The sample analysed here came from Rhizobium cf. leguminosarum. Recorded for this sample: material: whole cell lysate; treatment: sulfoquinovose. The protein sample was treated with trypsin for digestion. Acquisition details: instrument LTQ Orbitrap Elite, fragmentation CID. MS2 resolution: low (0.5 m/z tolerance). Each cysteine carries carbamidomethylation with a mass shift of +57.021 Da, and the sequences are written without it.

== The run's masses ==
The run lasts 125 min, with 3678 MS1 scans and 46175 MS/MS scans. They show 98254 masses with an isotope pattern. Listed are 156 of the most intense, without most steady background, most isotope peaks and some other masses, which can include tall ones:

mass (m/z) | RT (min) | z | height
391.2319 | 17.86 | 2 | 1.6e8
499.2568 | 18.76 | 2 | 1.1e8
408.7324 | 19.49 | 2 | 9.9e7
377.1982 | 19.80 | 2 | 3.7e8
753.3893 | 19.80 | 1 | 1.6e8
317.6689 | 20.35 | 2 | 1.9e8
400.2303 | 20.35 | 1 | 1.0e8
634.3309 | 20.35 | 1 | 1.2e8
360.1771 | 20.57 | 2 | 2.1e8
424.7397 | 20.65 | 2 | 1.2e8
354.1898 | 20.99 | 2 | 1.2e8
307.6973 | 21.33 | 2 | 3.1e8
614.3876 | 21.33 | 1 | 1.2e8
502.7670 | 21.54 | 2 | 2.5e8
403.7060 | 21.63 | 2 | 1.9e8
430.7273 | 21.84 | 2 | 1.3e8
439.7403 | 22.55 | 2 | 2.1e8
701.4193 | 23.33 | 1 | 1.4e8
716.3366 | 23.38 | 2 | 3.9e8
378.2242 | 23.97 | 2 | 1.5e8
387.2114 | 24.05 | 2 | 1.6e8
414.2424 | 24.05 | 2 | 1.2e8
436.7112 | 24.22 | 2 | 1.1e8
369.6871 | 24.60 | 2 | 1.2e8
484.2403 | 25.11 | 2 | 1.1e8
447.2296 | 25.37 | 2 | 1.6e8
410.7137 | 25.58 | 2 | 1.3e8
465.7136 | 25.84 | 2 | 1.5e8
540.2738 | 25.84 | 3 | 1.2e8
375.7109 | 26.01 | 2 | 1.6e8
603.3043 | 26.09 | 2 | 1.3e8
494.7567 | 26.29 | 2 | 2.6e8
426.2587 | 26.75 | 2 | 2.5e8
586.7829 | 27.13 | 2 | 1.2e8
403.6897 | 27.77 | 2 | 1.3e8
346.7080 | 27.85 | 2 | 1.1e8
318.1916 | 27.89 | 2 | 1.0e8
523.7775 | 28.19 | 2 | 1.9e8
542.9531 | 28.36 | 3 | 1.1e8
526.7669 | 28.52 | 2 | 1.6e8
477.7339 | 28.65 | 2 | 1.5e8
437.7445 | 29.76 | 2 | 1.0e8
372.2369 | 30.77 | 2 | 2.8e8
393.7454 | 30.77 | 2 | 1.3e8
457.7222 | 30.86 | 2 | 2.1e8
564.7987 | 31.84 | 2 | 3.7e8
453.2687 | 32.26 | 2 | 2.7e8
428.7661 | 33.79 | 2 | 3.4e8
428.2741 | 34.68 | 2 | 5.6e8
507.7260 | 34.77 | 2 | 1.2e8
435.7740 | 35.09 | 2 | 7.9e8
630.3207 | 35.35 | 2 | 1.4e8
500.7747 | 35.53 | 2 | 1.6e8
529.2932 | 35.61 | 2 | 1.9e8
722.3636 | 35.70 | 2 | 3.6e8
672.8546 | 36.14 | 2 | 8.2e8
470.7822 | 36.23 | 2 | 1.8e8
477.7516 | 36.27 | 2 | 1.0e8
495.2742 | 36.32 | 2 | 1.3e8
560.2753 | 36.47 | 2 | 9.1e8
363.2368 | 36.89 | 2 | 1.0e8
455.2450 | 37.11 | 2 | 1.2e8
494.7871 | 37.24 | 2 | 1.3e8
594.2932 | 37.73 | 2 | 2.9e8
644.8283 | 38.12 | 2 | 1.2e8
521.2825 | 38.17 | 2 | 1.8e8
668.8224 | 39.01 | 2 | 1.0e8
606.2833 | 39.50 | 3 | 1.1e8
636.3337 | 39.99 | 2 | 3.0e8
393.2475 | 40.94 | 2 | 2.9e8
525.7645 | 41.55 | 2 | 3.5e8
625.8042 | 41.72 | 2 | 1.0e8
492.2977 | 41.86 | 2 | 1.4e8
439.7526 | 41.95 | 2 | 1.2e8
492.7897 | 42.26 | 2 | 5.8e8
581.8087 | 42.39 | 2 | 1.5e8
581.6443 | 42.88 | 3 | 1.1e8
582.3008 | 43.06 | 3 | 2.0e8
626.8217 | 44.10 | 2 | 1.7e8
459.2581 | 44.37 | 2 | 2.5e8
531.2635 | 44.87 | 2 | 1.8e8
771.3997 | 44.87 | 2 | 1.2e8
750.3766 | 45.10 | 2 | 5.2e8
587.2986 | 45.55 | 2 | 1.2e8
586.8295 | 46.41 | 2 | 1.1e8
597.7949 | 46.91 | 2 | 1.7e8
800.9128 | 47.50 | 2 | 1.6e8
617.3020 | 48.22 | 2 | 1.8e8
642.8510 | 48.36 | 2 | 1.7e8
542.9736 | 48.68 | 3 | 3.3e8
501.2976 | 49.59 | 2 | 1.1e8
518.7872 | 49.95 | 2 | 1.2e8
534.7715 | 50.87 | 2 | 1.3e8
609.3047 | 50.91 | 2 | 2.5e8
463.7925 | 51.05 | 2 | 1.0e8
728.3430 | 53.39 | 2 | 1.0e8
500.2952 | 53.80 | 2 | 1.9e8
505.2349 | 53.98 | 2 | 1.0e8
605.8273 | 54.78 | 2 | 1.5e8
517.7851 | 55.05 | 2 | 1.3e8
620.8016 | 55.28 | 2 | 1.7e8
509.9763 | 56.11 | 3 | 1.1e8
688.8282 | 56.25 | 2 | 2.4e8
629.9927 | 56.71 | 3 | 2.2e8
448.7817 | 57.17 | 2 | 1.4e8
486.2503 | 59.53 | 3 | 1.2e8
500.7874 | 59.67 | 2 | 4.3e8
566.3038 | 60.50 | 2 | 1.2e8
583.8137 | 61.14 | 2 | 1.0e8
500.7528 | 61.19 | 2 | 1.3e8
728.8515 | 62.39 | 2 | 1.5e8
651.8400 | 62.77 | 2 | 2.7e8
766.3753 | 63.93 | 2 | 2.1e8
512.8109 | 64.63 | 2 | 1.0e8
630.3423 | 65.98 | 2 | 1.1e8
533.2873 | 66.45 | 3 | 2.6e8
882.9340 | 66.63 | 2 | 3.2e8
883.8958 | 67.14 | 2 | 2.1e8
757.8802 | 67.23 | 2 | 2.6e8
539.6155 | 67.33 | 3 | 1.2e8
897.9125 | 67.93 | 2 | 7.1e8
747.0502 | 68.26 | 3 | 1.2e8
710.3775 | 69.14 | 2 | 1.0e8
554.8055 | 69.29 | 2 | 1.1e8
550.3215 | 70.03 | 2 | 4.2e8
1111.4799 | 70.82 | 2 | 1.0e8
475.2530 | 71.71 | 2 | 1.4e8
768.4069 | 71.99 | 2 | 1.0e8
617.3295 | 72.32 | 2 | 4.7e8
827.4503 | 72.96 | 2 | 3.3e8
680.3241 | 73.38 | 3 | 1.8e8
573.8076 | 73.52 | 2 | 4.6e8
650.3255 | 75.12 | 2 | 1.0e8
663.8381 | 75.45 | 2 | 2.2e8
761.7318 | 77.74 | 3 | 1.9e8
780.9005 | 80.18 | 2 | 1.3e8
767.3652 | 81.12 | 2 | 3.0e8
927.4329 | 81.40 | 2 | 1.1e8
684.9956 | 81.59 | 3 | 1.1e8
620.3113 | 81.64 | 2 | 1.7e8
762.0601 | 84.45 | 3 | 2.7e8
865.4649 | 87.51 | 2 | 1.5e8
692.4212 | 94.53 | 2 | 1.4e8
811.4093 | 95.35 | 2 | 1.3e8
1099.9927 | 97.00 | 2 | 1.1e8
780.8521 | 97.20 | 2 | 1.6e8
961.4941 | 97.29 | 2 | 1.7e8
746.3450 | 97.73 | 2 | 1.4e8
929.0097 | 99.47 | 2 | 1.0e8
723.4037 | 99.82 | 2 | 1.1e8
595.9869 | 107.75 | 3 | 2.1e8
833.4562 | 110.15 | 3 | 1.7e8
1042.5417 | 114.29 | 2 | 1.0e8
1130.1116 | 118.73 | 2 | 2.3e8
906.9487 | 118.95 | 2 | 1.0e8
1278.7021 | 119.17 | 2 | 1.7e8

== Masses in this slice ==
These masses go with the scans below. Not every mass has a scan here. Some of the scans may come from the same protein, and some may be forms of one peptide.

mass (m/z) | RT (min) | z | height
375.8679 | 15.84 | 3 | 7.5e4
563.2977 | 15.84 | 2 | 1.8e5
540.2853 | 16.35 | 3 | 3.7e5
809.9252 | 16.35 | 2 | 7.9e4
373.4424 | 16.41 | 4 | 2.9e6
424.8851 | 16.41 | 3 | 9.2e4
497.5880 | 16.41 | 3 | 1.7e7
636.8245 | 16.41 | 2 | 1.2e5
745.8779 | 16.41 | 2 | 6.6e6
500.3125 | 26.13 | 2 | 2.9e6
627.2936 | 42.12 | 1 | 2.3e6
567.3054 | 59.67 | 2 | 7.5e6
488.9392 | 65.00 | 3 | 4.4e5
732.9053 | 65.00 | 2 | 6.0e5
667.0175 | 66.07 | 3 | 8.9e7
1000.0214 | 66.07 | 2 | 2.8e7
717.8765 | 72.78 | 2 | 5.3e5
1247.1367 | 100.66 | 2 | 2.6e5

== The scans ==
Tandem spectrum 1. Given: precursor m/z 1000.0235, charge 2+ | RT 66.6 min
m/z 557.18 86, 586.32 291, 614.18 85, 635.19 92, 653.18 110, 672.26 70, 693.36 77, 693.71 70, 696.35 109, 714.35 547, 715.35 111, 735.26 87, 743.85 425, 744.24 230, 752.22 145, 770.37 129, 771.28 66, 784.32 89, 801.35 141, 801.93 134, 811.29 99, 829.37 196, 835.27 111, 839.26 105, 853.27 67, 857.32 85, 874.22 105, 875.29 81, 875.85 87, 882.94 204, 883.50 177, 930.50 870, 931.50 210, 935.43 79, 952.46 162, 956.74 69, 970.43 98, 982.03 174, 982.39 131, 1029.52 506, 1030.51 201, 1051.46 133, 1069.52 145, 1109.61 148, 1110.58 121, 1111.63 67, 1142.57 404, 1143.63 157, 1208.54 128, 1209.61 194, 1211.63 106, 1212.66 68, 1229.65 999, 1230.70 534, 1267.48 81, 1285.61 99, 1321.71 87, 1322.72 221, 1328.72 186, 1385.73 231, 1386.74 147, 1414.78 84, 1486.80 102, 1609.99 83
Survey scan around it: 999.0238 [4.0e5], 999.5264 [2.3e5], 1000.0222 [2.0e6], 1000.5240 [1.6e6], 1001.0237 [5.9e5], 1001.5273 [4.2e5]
Candidate: SFYDTGVSLVTDKPVSGVK (confidence 99%)
From: Periplasmic binding protein domain family protein (DLJ82_3466, A0A2Z4YHW9, Rhizobium leguminosarum)
Labelled peaks: y6 586.32; y7 714.35; y8 829.37; y9 930.50; y10 1029.52; y11 1142.57; y12 1229.65; y13 1328.72; y14 1385.73; y14++ 693.36; y15 1486.80; y15++ 743.85; y16++ 801.35; y17++ 882.94; y18++ 956.74; b5 614.18; b7 770.37; b8 857.32; b9 970.43; b10 1069.52; b12 1285.61; y7-H2O 696.35; y12-H2O 1211.63; b6-H2O 653.18; b7-H2O 752.22; b8-H2O 839.26; b9-H2O 952.46; b10-H2O 1051.46; b12-H2O 1267.48; y7 M+1 715.35; b7 M+1 771.28; y9 M+1 931.50; y10 M+1 1030.51; y11 M+1 1143.63; y12 M+1 1230.70; y14 M+1 1386.74

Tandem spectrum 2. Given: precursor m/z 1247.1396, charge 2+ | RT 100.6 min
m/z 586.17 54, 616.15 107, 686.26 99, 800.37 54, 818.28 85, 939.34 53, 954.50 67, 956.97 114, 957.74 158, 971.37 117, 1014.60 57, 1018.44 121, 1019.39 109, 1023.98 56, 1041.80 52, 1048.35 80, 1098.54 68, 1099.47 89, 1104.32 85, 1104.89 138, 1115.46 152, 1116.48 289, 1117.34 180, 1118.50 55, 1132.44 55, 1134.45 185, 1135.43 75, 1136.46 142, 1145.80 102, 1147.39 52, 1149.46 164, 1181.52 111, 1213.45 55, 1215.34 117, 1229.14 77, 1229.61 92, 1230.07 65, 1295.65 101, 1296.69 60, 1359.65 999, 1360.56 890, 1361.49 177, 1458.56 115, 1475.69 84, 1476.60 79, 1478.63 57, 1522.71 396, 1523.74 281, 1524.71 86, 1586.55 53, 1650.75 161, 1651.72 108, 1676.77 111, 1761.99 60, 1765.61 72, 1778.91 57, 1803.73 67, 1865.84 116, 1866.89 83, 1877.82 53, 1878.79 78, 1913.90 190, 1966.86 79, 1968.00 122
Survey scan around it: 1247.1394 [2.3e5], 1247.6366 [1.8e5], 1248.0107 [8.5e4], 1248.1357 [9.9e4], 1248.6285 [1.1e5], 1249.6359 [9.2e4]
Candidate: EGVIGATSQQYPLMM[Oxidation]AALGVEAIK (confidence 98%)
From: Periplasmic binding protein domain family protein (DLJ82_3466, A0A2Z4YHW9, Rhizobium leguminosarum)
Labelled peaks: y6 616.15; y8 800.37; y10 1018.44; y11 1149.46; y13 1359.65; y14 1522.71; y15 1650.75; y16 1778.91; y17 1865.84; y18 1966.86; b10 971.37; b11 1134.45; b14 1475.69; b18 1877.82; y11-NH3 1132.44; b10-NH3 954.50; b11-H2O 1116.48; b12-H2O 1213.45; b14-NH3 1458.56; b11 M+1 1135.43; y13 M+1 1360.56; b14 M+1 1476.60; y14 M+1 1523.74; y15 M+1 1651.72; y17 M+1 1866.89

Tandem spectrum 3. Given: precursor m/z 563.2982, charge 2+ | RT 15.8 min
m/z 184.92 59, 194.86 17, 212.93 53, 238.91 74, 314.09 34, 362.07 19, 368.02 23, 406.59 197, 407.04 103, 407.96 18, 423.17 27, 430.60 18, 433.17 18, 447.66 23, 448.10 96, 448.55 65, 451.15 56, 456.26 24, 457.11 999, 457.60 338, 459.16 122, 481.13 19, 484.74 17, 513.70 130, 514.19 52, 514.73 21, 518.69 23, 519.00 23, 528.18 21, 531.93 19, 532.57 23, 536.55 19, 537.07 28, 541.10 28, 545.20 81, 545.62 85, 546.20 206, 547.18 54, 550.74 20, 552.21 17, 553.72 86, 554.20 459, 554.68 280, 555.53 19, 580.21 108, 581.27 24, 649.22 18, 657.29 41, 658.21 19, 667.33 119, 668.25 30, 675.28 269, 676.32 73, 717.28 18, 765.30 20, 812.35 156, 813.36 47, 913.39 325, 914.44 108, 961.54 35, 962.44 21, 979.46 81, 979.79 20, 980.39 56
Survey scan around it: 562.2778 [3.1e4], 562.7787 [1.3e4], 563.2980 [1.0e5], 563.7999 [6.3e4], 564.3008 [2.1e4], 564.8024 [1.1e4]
Candidate: VITHESPSQK (confidence 99%)
From: Autoinducer 2 ABC transporter substrate-binding protein (EHI47_17850, A0A444HYB0, Rhizobium leguminosarum)
Labelled peaks: y4 459.16; y5 546.20; y6 675.28; y7 812.35; y7++ 406.59; y8 913.39; y8++ 457.11; y9++ 513.70; b3 314.09; b4 451.15; b5 580.21; b6 667.33; b9 979.46; y5-H2O 528.18; y6-H2O 657.29; b4-H2O 433.17; b9-H2O 961.54; a4 423.17; p-H2O++ 554.20; y5 M+1 547.18; b5 M+1 581.27; b6 M+1 668.25; y6 M+1 676.32; y7 M+1 813.36; y8 M+1 914.44

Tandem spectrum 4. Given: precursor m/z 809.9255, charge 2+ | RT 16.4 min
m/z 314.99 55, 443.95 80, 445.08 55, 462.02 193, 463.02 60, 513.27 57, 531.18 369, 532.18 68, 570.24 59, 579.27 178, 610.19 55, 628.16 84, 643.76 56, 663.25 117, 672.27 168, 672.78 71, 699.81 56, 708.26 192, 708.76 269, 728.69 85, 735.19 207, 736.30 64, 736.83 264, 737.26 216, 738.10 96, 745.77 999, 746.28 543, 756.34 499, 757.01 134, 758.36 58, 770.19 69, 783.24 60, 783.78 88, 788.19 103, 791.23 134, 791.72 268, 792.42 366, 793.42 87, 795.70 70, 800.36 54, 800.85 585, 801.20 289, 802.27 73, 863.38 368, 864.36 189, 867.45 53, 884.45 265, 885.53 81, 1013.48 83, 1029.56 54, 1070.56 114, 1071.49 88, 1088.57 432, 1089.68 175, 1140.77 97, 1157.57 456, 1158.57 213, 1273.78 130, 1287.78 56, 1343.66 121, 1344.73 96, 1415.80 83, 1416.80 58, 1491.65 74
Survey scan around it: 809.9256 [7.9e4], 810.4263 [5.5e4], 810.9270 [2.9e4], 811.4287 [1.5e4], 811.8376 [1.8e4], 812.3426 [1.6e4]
Candidate: KFADSGEKPKPTEGK (confidence 99%)
From: Periplasmic binding protein domain family protein (DLJ82_3466, A0A2Z4YHW9, Rhizobium leguminosarum)
Labelled peaks: y5 531.18; y7 756.34; y8 884.45; y9 1013.48; y10 1070.56; y11 1157.57; y11++ 579.27; y13 1343.66; y13++ 672.27; y14++ 745.77; b4 462.02; b7 735.19; b8 863.38; b10 1088.57; b12++ 643.76; b13 1415.80; b13++ 708.26; y5-H2O 513.27; y8-NH3 867.45; y11-H2O++ 570.24; y13-H2O++ 663.25; b14++ or y14-H2O++ 736.83; p-H2O++ 800.85; b4 M+1 463.02; b7 M+1 736.30; b8 M+1 864.36; y8 M+1 885.53; b10 M+1 1089.68; y11 M+1 1158.57; y13 M+1 1344.73; b13 M+1 1416.80

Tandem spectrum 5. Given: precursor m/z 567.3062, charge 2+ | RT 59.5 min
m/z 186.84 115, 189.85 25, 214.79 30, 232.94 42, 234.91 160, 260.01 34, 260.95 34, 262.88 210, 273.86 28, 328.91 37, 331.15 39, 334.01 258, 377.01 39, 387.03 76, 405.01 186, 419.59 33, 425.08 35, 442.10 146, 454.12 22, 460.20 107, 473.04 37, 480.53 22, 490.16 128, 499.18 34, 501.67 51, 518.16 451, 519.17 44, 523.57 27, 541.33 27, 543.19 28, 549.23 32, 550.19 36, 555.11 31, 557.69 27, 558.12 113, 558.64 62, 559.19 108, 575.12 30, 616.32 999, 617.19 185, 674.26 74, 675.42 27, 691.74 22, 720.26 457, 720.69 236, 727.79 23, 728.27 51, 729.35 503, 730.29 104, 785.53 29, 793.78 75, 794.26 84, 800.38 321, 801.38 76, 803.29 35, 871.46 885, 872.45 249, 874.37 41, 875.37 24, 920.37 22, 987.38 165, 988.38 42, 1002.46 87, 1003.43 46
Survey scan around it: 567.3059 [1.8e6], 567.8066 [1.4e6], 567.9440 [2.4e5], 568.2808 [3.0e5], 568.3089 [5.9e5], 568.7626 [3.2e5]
Compared with scan 2, this peptide measures about 1359.67 Da lighter. The peaks in common include that scan's y6 and y8. Shifted by that mass: scan 2's b18 to 518.16 (b5 here).
Candidate: MMAALGVEAIK (confidence 99%)
From: Periplasmic binding protein domain family protein (DLJ82_3466, A0A2Z4YHW9, Rhizobium leguminosarum)
Labelled peaks: y2 260.01; y3 331.15; y4 460.20; y6 616.32; y7 729.35; y8 800.38; y9 871.46; y10 1002.46; y10++ 501.67; b2 262.88; b3 334.01; b4 405.01; b5 518.16; b6 575.12; b7 674.26; b8 803.29; b9 874.37; b10 987.38; y4-H2O 442.10; y5-H2O 541.33; b4-H2O 387.03; a2 234.91; a4 377.01; a5 490.16; p-H2O++ 558.12; b5 M+1 519.17; y6 M+1 617.19; b7 M+1 675.42; y7 M+1 730.29; y8 M+1 801.38; y9 M+1 872.45; b9 M+1 875.37; b10 M+1 988.38; y10 M+1 1003.43

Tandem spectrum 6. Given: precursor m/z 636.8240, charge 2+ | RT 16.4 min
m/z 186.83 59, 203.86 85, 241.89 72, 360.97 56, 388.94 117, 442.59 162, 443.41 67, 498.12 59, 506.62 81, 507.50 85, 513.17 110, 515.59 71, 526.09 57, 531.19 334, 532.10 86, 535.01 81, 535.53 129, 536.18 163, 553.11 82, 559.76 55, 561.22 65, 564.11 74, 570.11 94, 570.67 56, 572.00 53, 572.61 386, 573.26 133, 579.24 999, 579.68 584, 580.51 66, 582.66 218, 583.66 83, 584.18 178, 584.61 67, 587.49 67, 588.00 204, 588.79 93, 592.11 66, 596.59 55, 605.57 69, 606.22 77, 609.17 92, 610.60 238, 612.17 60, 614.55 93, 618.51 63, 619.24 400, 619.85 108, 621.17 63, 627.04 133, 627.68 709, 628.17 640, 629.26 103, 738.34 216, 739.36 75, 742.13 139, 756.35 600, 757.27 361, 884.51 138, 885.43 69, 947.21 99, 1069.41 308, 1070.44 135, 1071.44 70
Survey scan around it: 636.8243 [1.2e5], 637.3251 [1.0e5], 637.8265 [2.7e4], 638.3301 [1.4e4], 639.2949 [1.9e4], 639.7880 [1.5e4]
Against scan 4, this peptide measures about 346.20 Da lighter. Recurring here: that scan's y5, y7, y8, y10 and y11++. Shifted by that mass: scan 4's b7 to 388.94 (b4 here), b10 to 742.13 (b7 here), b13 to 1069.41 (b10 here).
Candidate: DSGEKPKPTEGK (confidence 99%)
From: Periplasmic binding protein domain family protein (DLJ82_3466, A0A2Z4YHW9, Rhizobium leguminosarum)
Labelled peaks: y5 531.19; y7 756.35; y8 884.51; y8++ 442.59; y10 1070.44; y10++ 536.18; y11++ 579.24; b4 388.94; b7 742.13; b10 1069.41; y5-H2O 513.17; y7-H2O 738.34; b3-H2O 241.89; a4 360.97; p-H2O++ 627.68; y5 M+1 532.10; y7 M+1 757.27; y8 M+1 885.43; y10 M+1 1071.44

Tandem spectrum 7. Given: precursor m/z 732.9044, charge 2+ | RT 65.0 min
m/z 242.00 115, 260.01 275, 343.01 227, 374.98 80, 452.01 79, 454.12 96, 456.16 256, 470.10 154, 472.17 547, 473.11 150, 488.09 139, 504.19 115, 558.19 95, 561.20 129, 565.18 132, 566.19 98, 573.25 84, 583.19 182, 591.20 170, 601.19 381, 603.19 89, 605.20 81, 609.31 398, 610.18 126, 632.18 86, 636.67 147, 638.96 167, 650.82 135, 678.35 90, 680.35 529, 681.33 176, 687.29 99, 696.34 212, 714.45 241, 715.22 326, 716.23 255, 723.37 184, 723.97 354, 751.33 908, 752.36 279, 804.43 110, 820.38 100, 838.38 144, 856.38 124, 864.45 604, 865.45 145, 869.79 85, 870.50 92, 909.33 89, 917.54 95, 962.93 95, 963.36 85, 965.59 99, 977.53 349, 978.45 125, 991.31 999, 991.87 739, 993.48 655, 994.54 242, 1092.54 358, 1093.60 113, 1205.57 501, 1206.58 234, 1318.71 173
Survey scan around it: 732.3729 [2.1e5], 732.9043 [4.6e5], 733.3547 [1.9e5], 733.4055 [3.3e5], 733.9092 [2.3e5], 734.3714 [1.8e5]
Candidate: STALDLIAAHPDLK (confidence 99%)
From: Autoinducer 2 ABC transporter substrate-binding protein (EHI47_17850, A0A444HYB0, Rhizobium leguminosarum)
Labelled peaks: y4 472.17; y5 609.31; y6 680.35; y7 751.33; y8 864.45; y9 977.53; y10 1092.54; y12++ 638.96; b5 488.09; b6 601.19; b7 714.45; b9 856.38; b10 993.48; b13 1318.71; b3-H2O 242.00; b5-H2O 470.10; b6-H2O 583.19; b7-H2O 696.34; b9-H2O 838.38; a6 573.25; b3 or y2 260.01; y11 or b12 1205.57; p-H2O++ 723.97; y4 M+1 473.11; y5 M+1 610.18; y6 M+1 681.33; y7 M+1 752.36; y8 M+1 865.45; y9 M+1 978.45; b10 M+1 994.54; y10 M+1 1093.60

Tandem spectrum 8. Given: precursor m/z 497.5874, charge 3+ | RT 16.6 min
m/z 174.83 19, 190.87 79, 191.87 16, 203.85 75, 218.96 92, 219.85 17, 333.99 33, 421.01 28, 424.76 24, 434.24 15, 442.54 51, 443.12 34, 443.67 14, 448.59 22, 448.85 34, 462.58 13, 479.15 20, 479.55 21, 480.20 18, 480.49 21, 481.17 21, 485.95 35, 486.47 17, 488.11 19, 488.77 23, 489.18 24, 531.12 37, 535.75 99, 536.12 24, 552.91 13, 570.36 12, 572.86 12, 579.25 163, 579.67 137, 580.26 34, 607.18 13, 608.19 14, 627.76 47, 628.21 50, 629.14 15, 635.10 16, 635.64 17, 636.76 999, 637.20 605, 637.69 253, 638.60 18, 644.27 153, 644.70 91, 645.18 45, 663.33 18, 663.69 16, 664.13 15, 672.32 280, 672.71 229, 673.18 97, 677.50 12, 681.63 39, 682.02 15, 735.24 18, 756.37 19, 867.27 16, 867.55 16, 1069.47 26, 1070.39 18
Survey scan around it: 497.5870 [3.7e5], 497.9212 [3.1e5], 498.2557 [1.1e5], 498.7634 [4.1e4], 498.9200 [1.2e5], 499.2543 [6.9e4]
Compared with scan 4, the neutral mass is about 128.10 Da lighter. The peaks in common include scan 4's y5, y11++ and y13++. Shifted by that mass, divided by the ion's charge: scan 4's b4 to 333.99 (b3 here), b13++ to 644.27 (b12++ here).
Candidate: FADSGEKPKPTEGK (confidence 99%)
From: Periplasmic binding protein domain family protein (DLJ82_3466, A0A2Z4YHW9, Rhizobium leguminosarum)
Labelled peaks: y2 203.85; y5 531.12; y10++ 535.75; y11++ 579.25; y12++ 636.76; y13++ 672.32; y13+++ 448.59; b2 218.96; b3 333.99; b4 421.01; b12++ 644.27; y12-H2O++ 627.76; a2 190.87

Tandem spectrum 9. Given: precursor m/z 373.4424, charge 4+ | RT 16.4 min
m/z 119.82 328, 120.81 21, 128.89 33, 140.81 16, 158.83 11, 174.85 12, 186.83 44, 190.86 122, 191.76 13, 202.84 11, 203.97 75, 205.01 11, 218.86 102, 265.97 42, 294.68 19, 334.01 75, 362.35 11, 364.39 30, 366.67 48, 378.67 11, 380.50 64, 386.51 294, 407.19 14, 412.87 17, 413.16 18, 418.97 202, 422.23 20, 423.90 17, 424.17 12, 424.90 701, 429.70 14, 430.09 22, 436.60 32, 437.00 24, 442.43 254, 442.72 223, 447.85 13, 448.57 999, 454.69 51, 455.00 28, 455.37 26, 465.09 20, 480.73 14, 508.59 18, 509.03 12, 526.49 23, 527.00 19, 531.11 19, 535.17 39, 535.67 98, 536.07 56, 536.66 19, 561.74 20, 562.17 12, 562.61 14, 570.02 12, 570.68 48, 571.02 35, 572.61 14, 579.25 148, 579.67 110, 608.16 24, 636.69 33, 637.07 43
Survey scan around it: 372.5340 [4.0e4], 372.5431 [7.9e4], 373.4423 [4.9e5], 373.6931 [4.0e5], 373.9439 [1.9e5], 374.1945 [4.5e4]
Same neutral mass as scan 8, at another charge and at about the same time. The peaks in common include scan 8's b2, b3, y2, y10++, y11++, y12++ and y13+++.
Candidate: FADSGEKPKPTEGK (confidence 99%)
From: Periplasmic binding protein domain family protein (DLJ82_3466, A0A2Z4YHW9, Rhizobium leguminosarum)
Labelled peaks: y2 203.97; y8++ 442.72; y10++ 535.67; y11++ 579.25; y11+++ 386.51; y12++ 636.69; y12+++ 424.90; y13+++ 448.57; b2 218.86; b3 334.01; y12-H2O+++ 418.97; a2 190.86; immonium F 119.82

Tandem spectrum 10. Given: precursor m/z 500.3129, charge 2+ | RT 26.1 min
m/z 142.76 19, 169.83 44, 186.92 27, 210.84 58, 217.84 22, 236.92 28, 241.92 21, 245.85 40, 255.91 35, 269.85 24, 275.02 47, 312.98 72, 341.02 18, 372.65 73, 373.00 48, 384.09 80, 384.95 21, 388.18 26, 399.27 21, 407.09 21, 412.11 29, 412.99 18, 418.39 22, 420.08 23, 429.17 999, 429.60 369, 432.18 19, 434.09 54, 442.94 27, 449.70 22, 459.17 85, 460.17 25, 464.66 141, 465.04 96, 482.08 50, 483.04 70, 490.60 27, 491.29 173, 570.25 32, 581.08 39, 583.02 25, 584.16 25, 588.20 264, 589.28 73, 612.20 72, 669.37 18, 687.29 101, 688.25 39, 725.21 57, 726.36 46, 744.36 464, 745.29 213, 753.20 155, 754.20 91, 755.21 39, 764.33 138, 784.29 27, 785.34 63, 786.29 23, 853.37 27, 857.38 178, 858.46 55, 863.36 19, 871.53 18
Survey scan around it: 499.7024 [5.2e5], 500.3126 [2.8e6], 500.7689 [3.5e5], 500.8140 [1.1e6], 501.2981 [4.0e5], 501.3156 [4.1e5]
Candidate: AALGVEAIKK (confidence 99%)
From: Periplasmic binding protein domain family protein (DLJ82_3466, A0A2Z4YHW9, Rhizobium leguminosarum)
Labelled peaks: y2 275.02; y3 388.18; y4 459.17; y5 588.20; y6 687.29; y7 744.36; y8 857.38; y8++ 429.17; y9++ 464.66; b4 312.98; b5 412.11; b7 612.20; b8 725.21; b9 853.37; y5-H2O 570.25; y6-H2O 669.37; a5 384.09; a7 584.16; p-H2O++ 491.29; y4 M+1 460.17; y5 M+1 589.28; y6 M+1 688.25; y7 M+1 745.29; y8 M+1 858.46

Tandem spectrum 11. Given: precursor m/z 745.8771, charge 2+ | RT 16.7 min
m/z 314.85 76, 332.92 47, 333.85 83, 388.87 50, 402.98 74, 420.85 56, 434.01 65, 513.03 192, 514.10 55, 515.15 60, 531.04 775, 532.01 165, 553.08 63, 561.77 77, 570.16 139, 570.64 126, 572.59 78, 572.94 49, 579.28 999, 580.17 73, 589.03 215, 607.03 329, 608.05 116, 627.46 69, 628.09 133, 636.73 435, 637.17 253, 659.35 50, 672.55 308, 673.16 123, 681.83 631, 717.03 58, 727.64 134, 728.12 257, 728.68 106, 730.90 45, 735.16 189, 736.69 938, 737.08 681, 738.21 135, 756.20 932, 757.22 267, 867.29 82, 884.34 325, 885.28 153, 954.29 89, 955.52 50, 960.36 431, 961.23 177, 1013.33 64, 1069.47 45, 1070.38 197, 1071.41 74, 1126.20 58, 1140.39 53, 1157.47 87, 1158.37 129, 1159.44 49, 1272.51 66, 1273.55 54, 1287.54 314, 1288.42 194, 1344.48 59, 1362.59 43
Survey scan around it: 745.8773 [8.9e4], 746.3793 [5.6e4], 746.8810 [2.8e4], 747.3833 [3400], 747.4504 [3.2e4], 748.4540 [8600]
Same neutral mass as scan 8, in a different charge state and at about the same time. The peaks in common include scan 8's b3, b4, y5, y11++ and y12++.
Candidate: FADSGEKPKPTEGK (confidence 99%)
From: Periplasmic binding protein domain family protein (DLJ82_3466, A0A2Z4YHW9, Rhizobium leguminosarum)
Labelled peaks: y3 332.92; y4 434.01; y5 531.04; y6 659.35; y7 756.20; y8 884.34; y9 1013.33; y10 1070.38; y11 1157.47; y11++ 579.28; y12 1272.51; y12++ 636.73; b3 333.85; b4 420.85; b6 607.03; b7 735.16; b9 960.36; b11 1158.37; b12 1287.54; b13 1344.48; y5-H2O 513.03; y8-NH3 867.29; y11-H2O++ 570.16; b4-H2O 402.98; b6-H2O 589.03; b7-H2O 717.03; y13++ or b13++ 672.55; p-H2O++ 736.69; y5 M+1 532.01; b6 M+1 608.05; y7 M+1 757.22; y8 M+1 885.28; b9 M+1 961.23; y10 M+1 1071.41; b11 M+1 1159.44; y12 M+1 1273.55; b12 M+1 1288.42

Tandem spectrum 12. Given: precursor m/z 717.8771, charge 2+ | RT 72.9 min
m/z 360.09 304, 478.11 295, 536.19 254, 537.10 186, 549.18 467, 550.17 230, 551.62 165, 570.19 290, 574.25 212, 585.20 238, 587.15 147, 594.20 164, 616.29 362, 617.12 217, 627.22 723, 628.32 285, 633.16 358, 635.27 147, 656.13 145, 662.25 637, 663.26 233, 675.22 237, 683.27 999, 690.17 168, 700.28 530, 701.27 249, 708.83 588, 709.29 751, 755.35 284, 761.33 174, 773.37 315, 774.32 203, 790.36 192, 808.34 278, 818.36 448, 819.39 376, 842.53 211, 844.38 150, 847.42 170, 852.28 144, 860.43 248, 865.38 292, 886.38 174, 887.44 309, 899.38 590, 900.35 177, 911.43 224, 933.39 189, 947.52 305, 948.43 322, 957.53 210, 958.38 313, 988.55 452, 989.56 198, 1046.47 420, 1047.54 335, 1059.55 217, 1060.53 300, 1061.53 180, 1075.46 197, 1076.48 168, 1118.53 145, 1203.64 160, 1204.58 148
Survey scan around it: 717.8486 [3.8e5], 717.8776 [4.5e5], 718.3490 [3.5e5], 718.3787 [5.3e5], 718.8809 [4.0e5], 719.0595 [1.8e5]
Candidate: GFLAFGSQGPIGAGR (confidence 99%)
From: Autoinducer 2 ABC transporter substrate-binding protein (EHI47_17850, A0A444HYB0, Rhizobium leguminosarum)
Labelled peaks: y4 360.09; y6 570.19; y7 627.22; y8 755.35; y10 899.38; y11 1046.47; y13++ 616.29; b5 536.19; b8 808.34; b9 865.38; b11 1075.46; b13 1203.64; b7-H2O 662.25; b8-H2O 790.36; b9-H2O 847.42; p-H2O++ 708.83; y7 M+1 628.32; b7-H2O M+1 663.26; y10 M+1 900.35; y11 M+1 1047.54; b11 M+1 1076.48; b13 M+1 1204.58

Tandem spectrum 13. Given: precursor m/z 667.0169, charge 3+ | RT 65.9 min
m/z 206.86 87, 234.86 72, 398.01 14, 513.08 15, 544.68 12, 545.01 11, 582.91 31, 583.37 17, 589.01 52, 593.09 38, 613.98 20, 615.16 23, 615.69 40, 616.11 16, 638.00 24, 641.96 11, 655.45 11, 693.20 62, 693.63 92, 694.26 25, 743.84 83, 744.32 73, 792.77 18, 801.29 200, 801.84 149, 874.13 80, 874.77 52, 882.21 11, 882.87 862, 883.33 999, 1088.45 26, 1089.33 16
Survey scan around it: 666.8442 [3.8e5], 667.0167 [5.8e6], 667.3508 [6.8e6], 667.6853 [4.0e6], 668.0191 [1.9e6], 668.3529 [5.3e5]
Same neutral mass as scan 1, in a different charge state. Recurring here: that scan's y14++, y15++, y16++ and y17++.
Candidate: SFYDTGVSLVTDKPVSGVK (confidence 90%)
From: Periplasmic binding protein domain family protein (DLJ82_3466, A0A2Z4YHW9, Rhizobium leguminosarum)
Labelled peaks: y12++ 615.69; y14++ 693.63; y15++ 743.84; y16++ 801.29; y17++ 883.33; y17+++ 589.01; y17-H2O++ 874.13

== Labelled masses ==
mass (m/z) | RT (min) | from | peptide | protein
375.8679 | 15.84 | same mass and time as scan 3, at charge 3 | VITHESPSQK | Autoinducer 2 ABC transporter substrate-binding protein (A0A444HYB0)
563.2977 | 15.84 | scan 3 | VITHESPSQK | Autoinducer 2 ABC transporter substrate-binding protein (A0A444HYB0)
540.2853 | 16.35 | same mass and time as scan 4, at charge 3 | KFADSGEKPKPTEGK | Periplasmic binding protein domain family protein (A0A2Z4YHW9)
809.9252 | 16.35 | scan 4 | KFADSGEKPKPTEGK | Periplasmic binding protein domain family protein (A0A2Z4YHW9)
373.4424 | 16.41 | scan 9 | FADSGEKPKPTEGK | Periplasmic binding protein domain family protein (A0A2Z4YHW9)
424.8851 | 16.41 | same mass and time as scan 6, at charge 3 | DSGEKPKPTEGK | Periplasmic binding protein domain family protein (A0A2Z4YHW9)
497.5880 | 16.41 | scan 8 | FADSGEKPKPTEGK | Periplasmic binding protein domain family protein (A0A2Z4YHW9)
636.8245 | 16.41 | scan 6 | DSGEKPKPTEGK | Periplasmic binding protein domain family protein (A0A2Z4YHW9)
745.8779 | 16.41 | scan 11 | FADSGEKPKPTEGK | Periplasmic binding protein domain family protein (A0A2Z4YHW9)
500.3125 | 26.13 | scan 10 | AALGVEAIKK | Periplasmic binding protein domain family protein (A0A2Z4YHW9)
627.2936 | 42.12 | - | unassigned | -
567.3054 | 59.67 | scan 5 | MMAALGVEAIK | Periplasmic binding protein domain family protein (A0A2Z4YHW9)
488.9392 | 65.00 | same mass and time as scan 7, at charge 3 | STALDLIAAHPDLK | Autoinducer 2 ABC transporter substrate-binding protein (A0A444HYB0)
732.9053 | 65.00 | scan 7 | STALDLIAAHPDLK | Autoinducer 2 ABC transporter substrate-binding protein (A0A444HYB0)
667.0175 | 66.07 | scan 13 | SFYDTGVSLVTDKPVSGVK | Periplasmic binding protein domain family protein (A0A2Z4YHW9)
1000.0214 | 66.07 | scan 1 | SFYDTGVSLVTDKPVSGVK | Periplasmic binding protein domain family protein (A0A2Z4YHW9)
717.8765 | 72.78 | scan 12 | GFLAFGSQGPIGAGR | Autoinducer 2 ABC transporter substrate-binding protein (A0A444HYB0)
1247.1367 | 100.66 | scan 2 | EGVIGATSQQYPLMM[Oxidation]AALGVEAIK | Periplasmic binding protein domain family protein (A0A2Z4YHW9)

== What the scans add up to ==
- Scans 1, 2, 4, 5, 6, 8, 9, 10, 11 and 13: 7 peptides of Periplasmic binding protein domain family protein (DLJ82_3466, A0A2Z4YHW9, Rhizobium leguminosarum). These scans cover residues 269-326 of its 339 residues.
- Scans 3, 7 and 12: 3 peptides of Autoinducer 2 ABC transporter substrate-binding protein (EHI47_17850, A0A444HYB0, Rhizobium leguminosarum). These scans cover residues 112-121 and 201-229 of its 328 residues.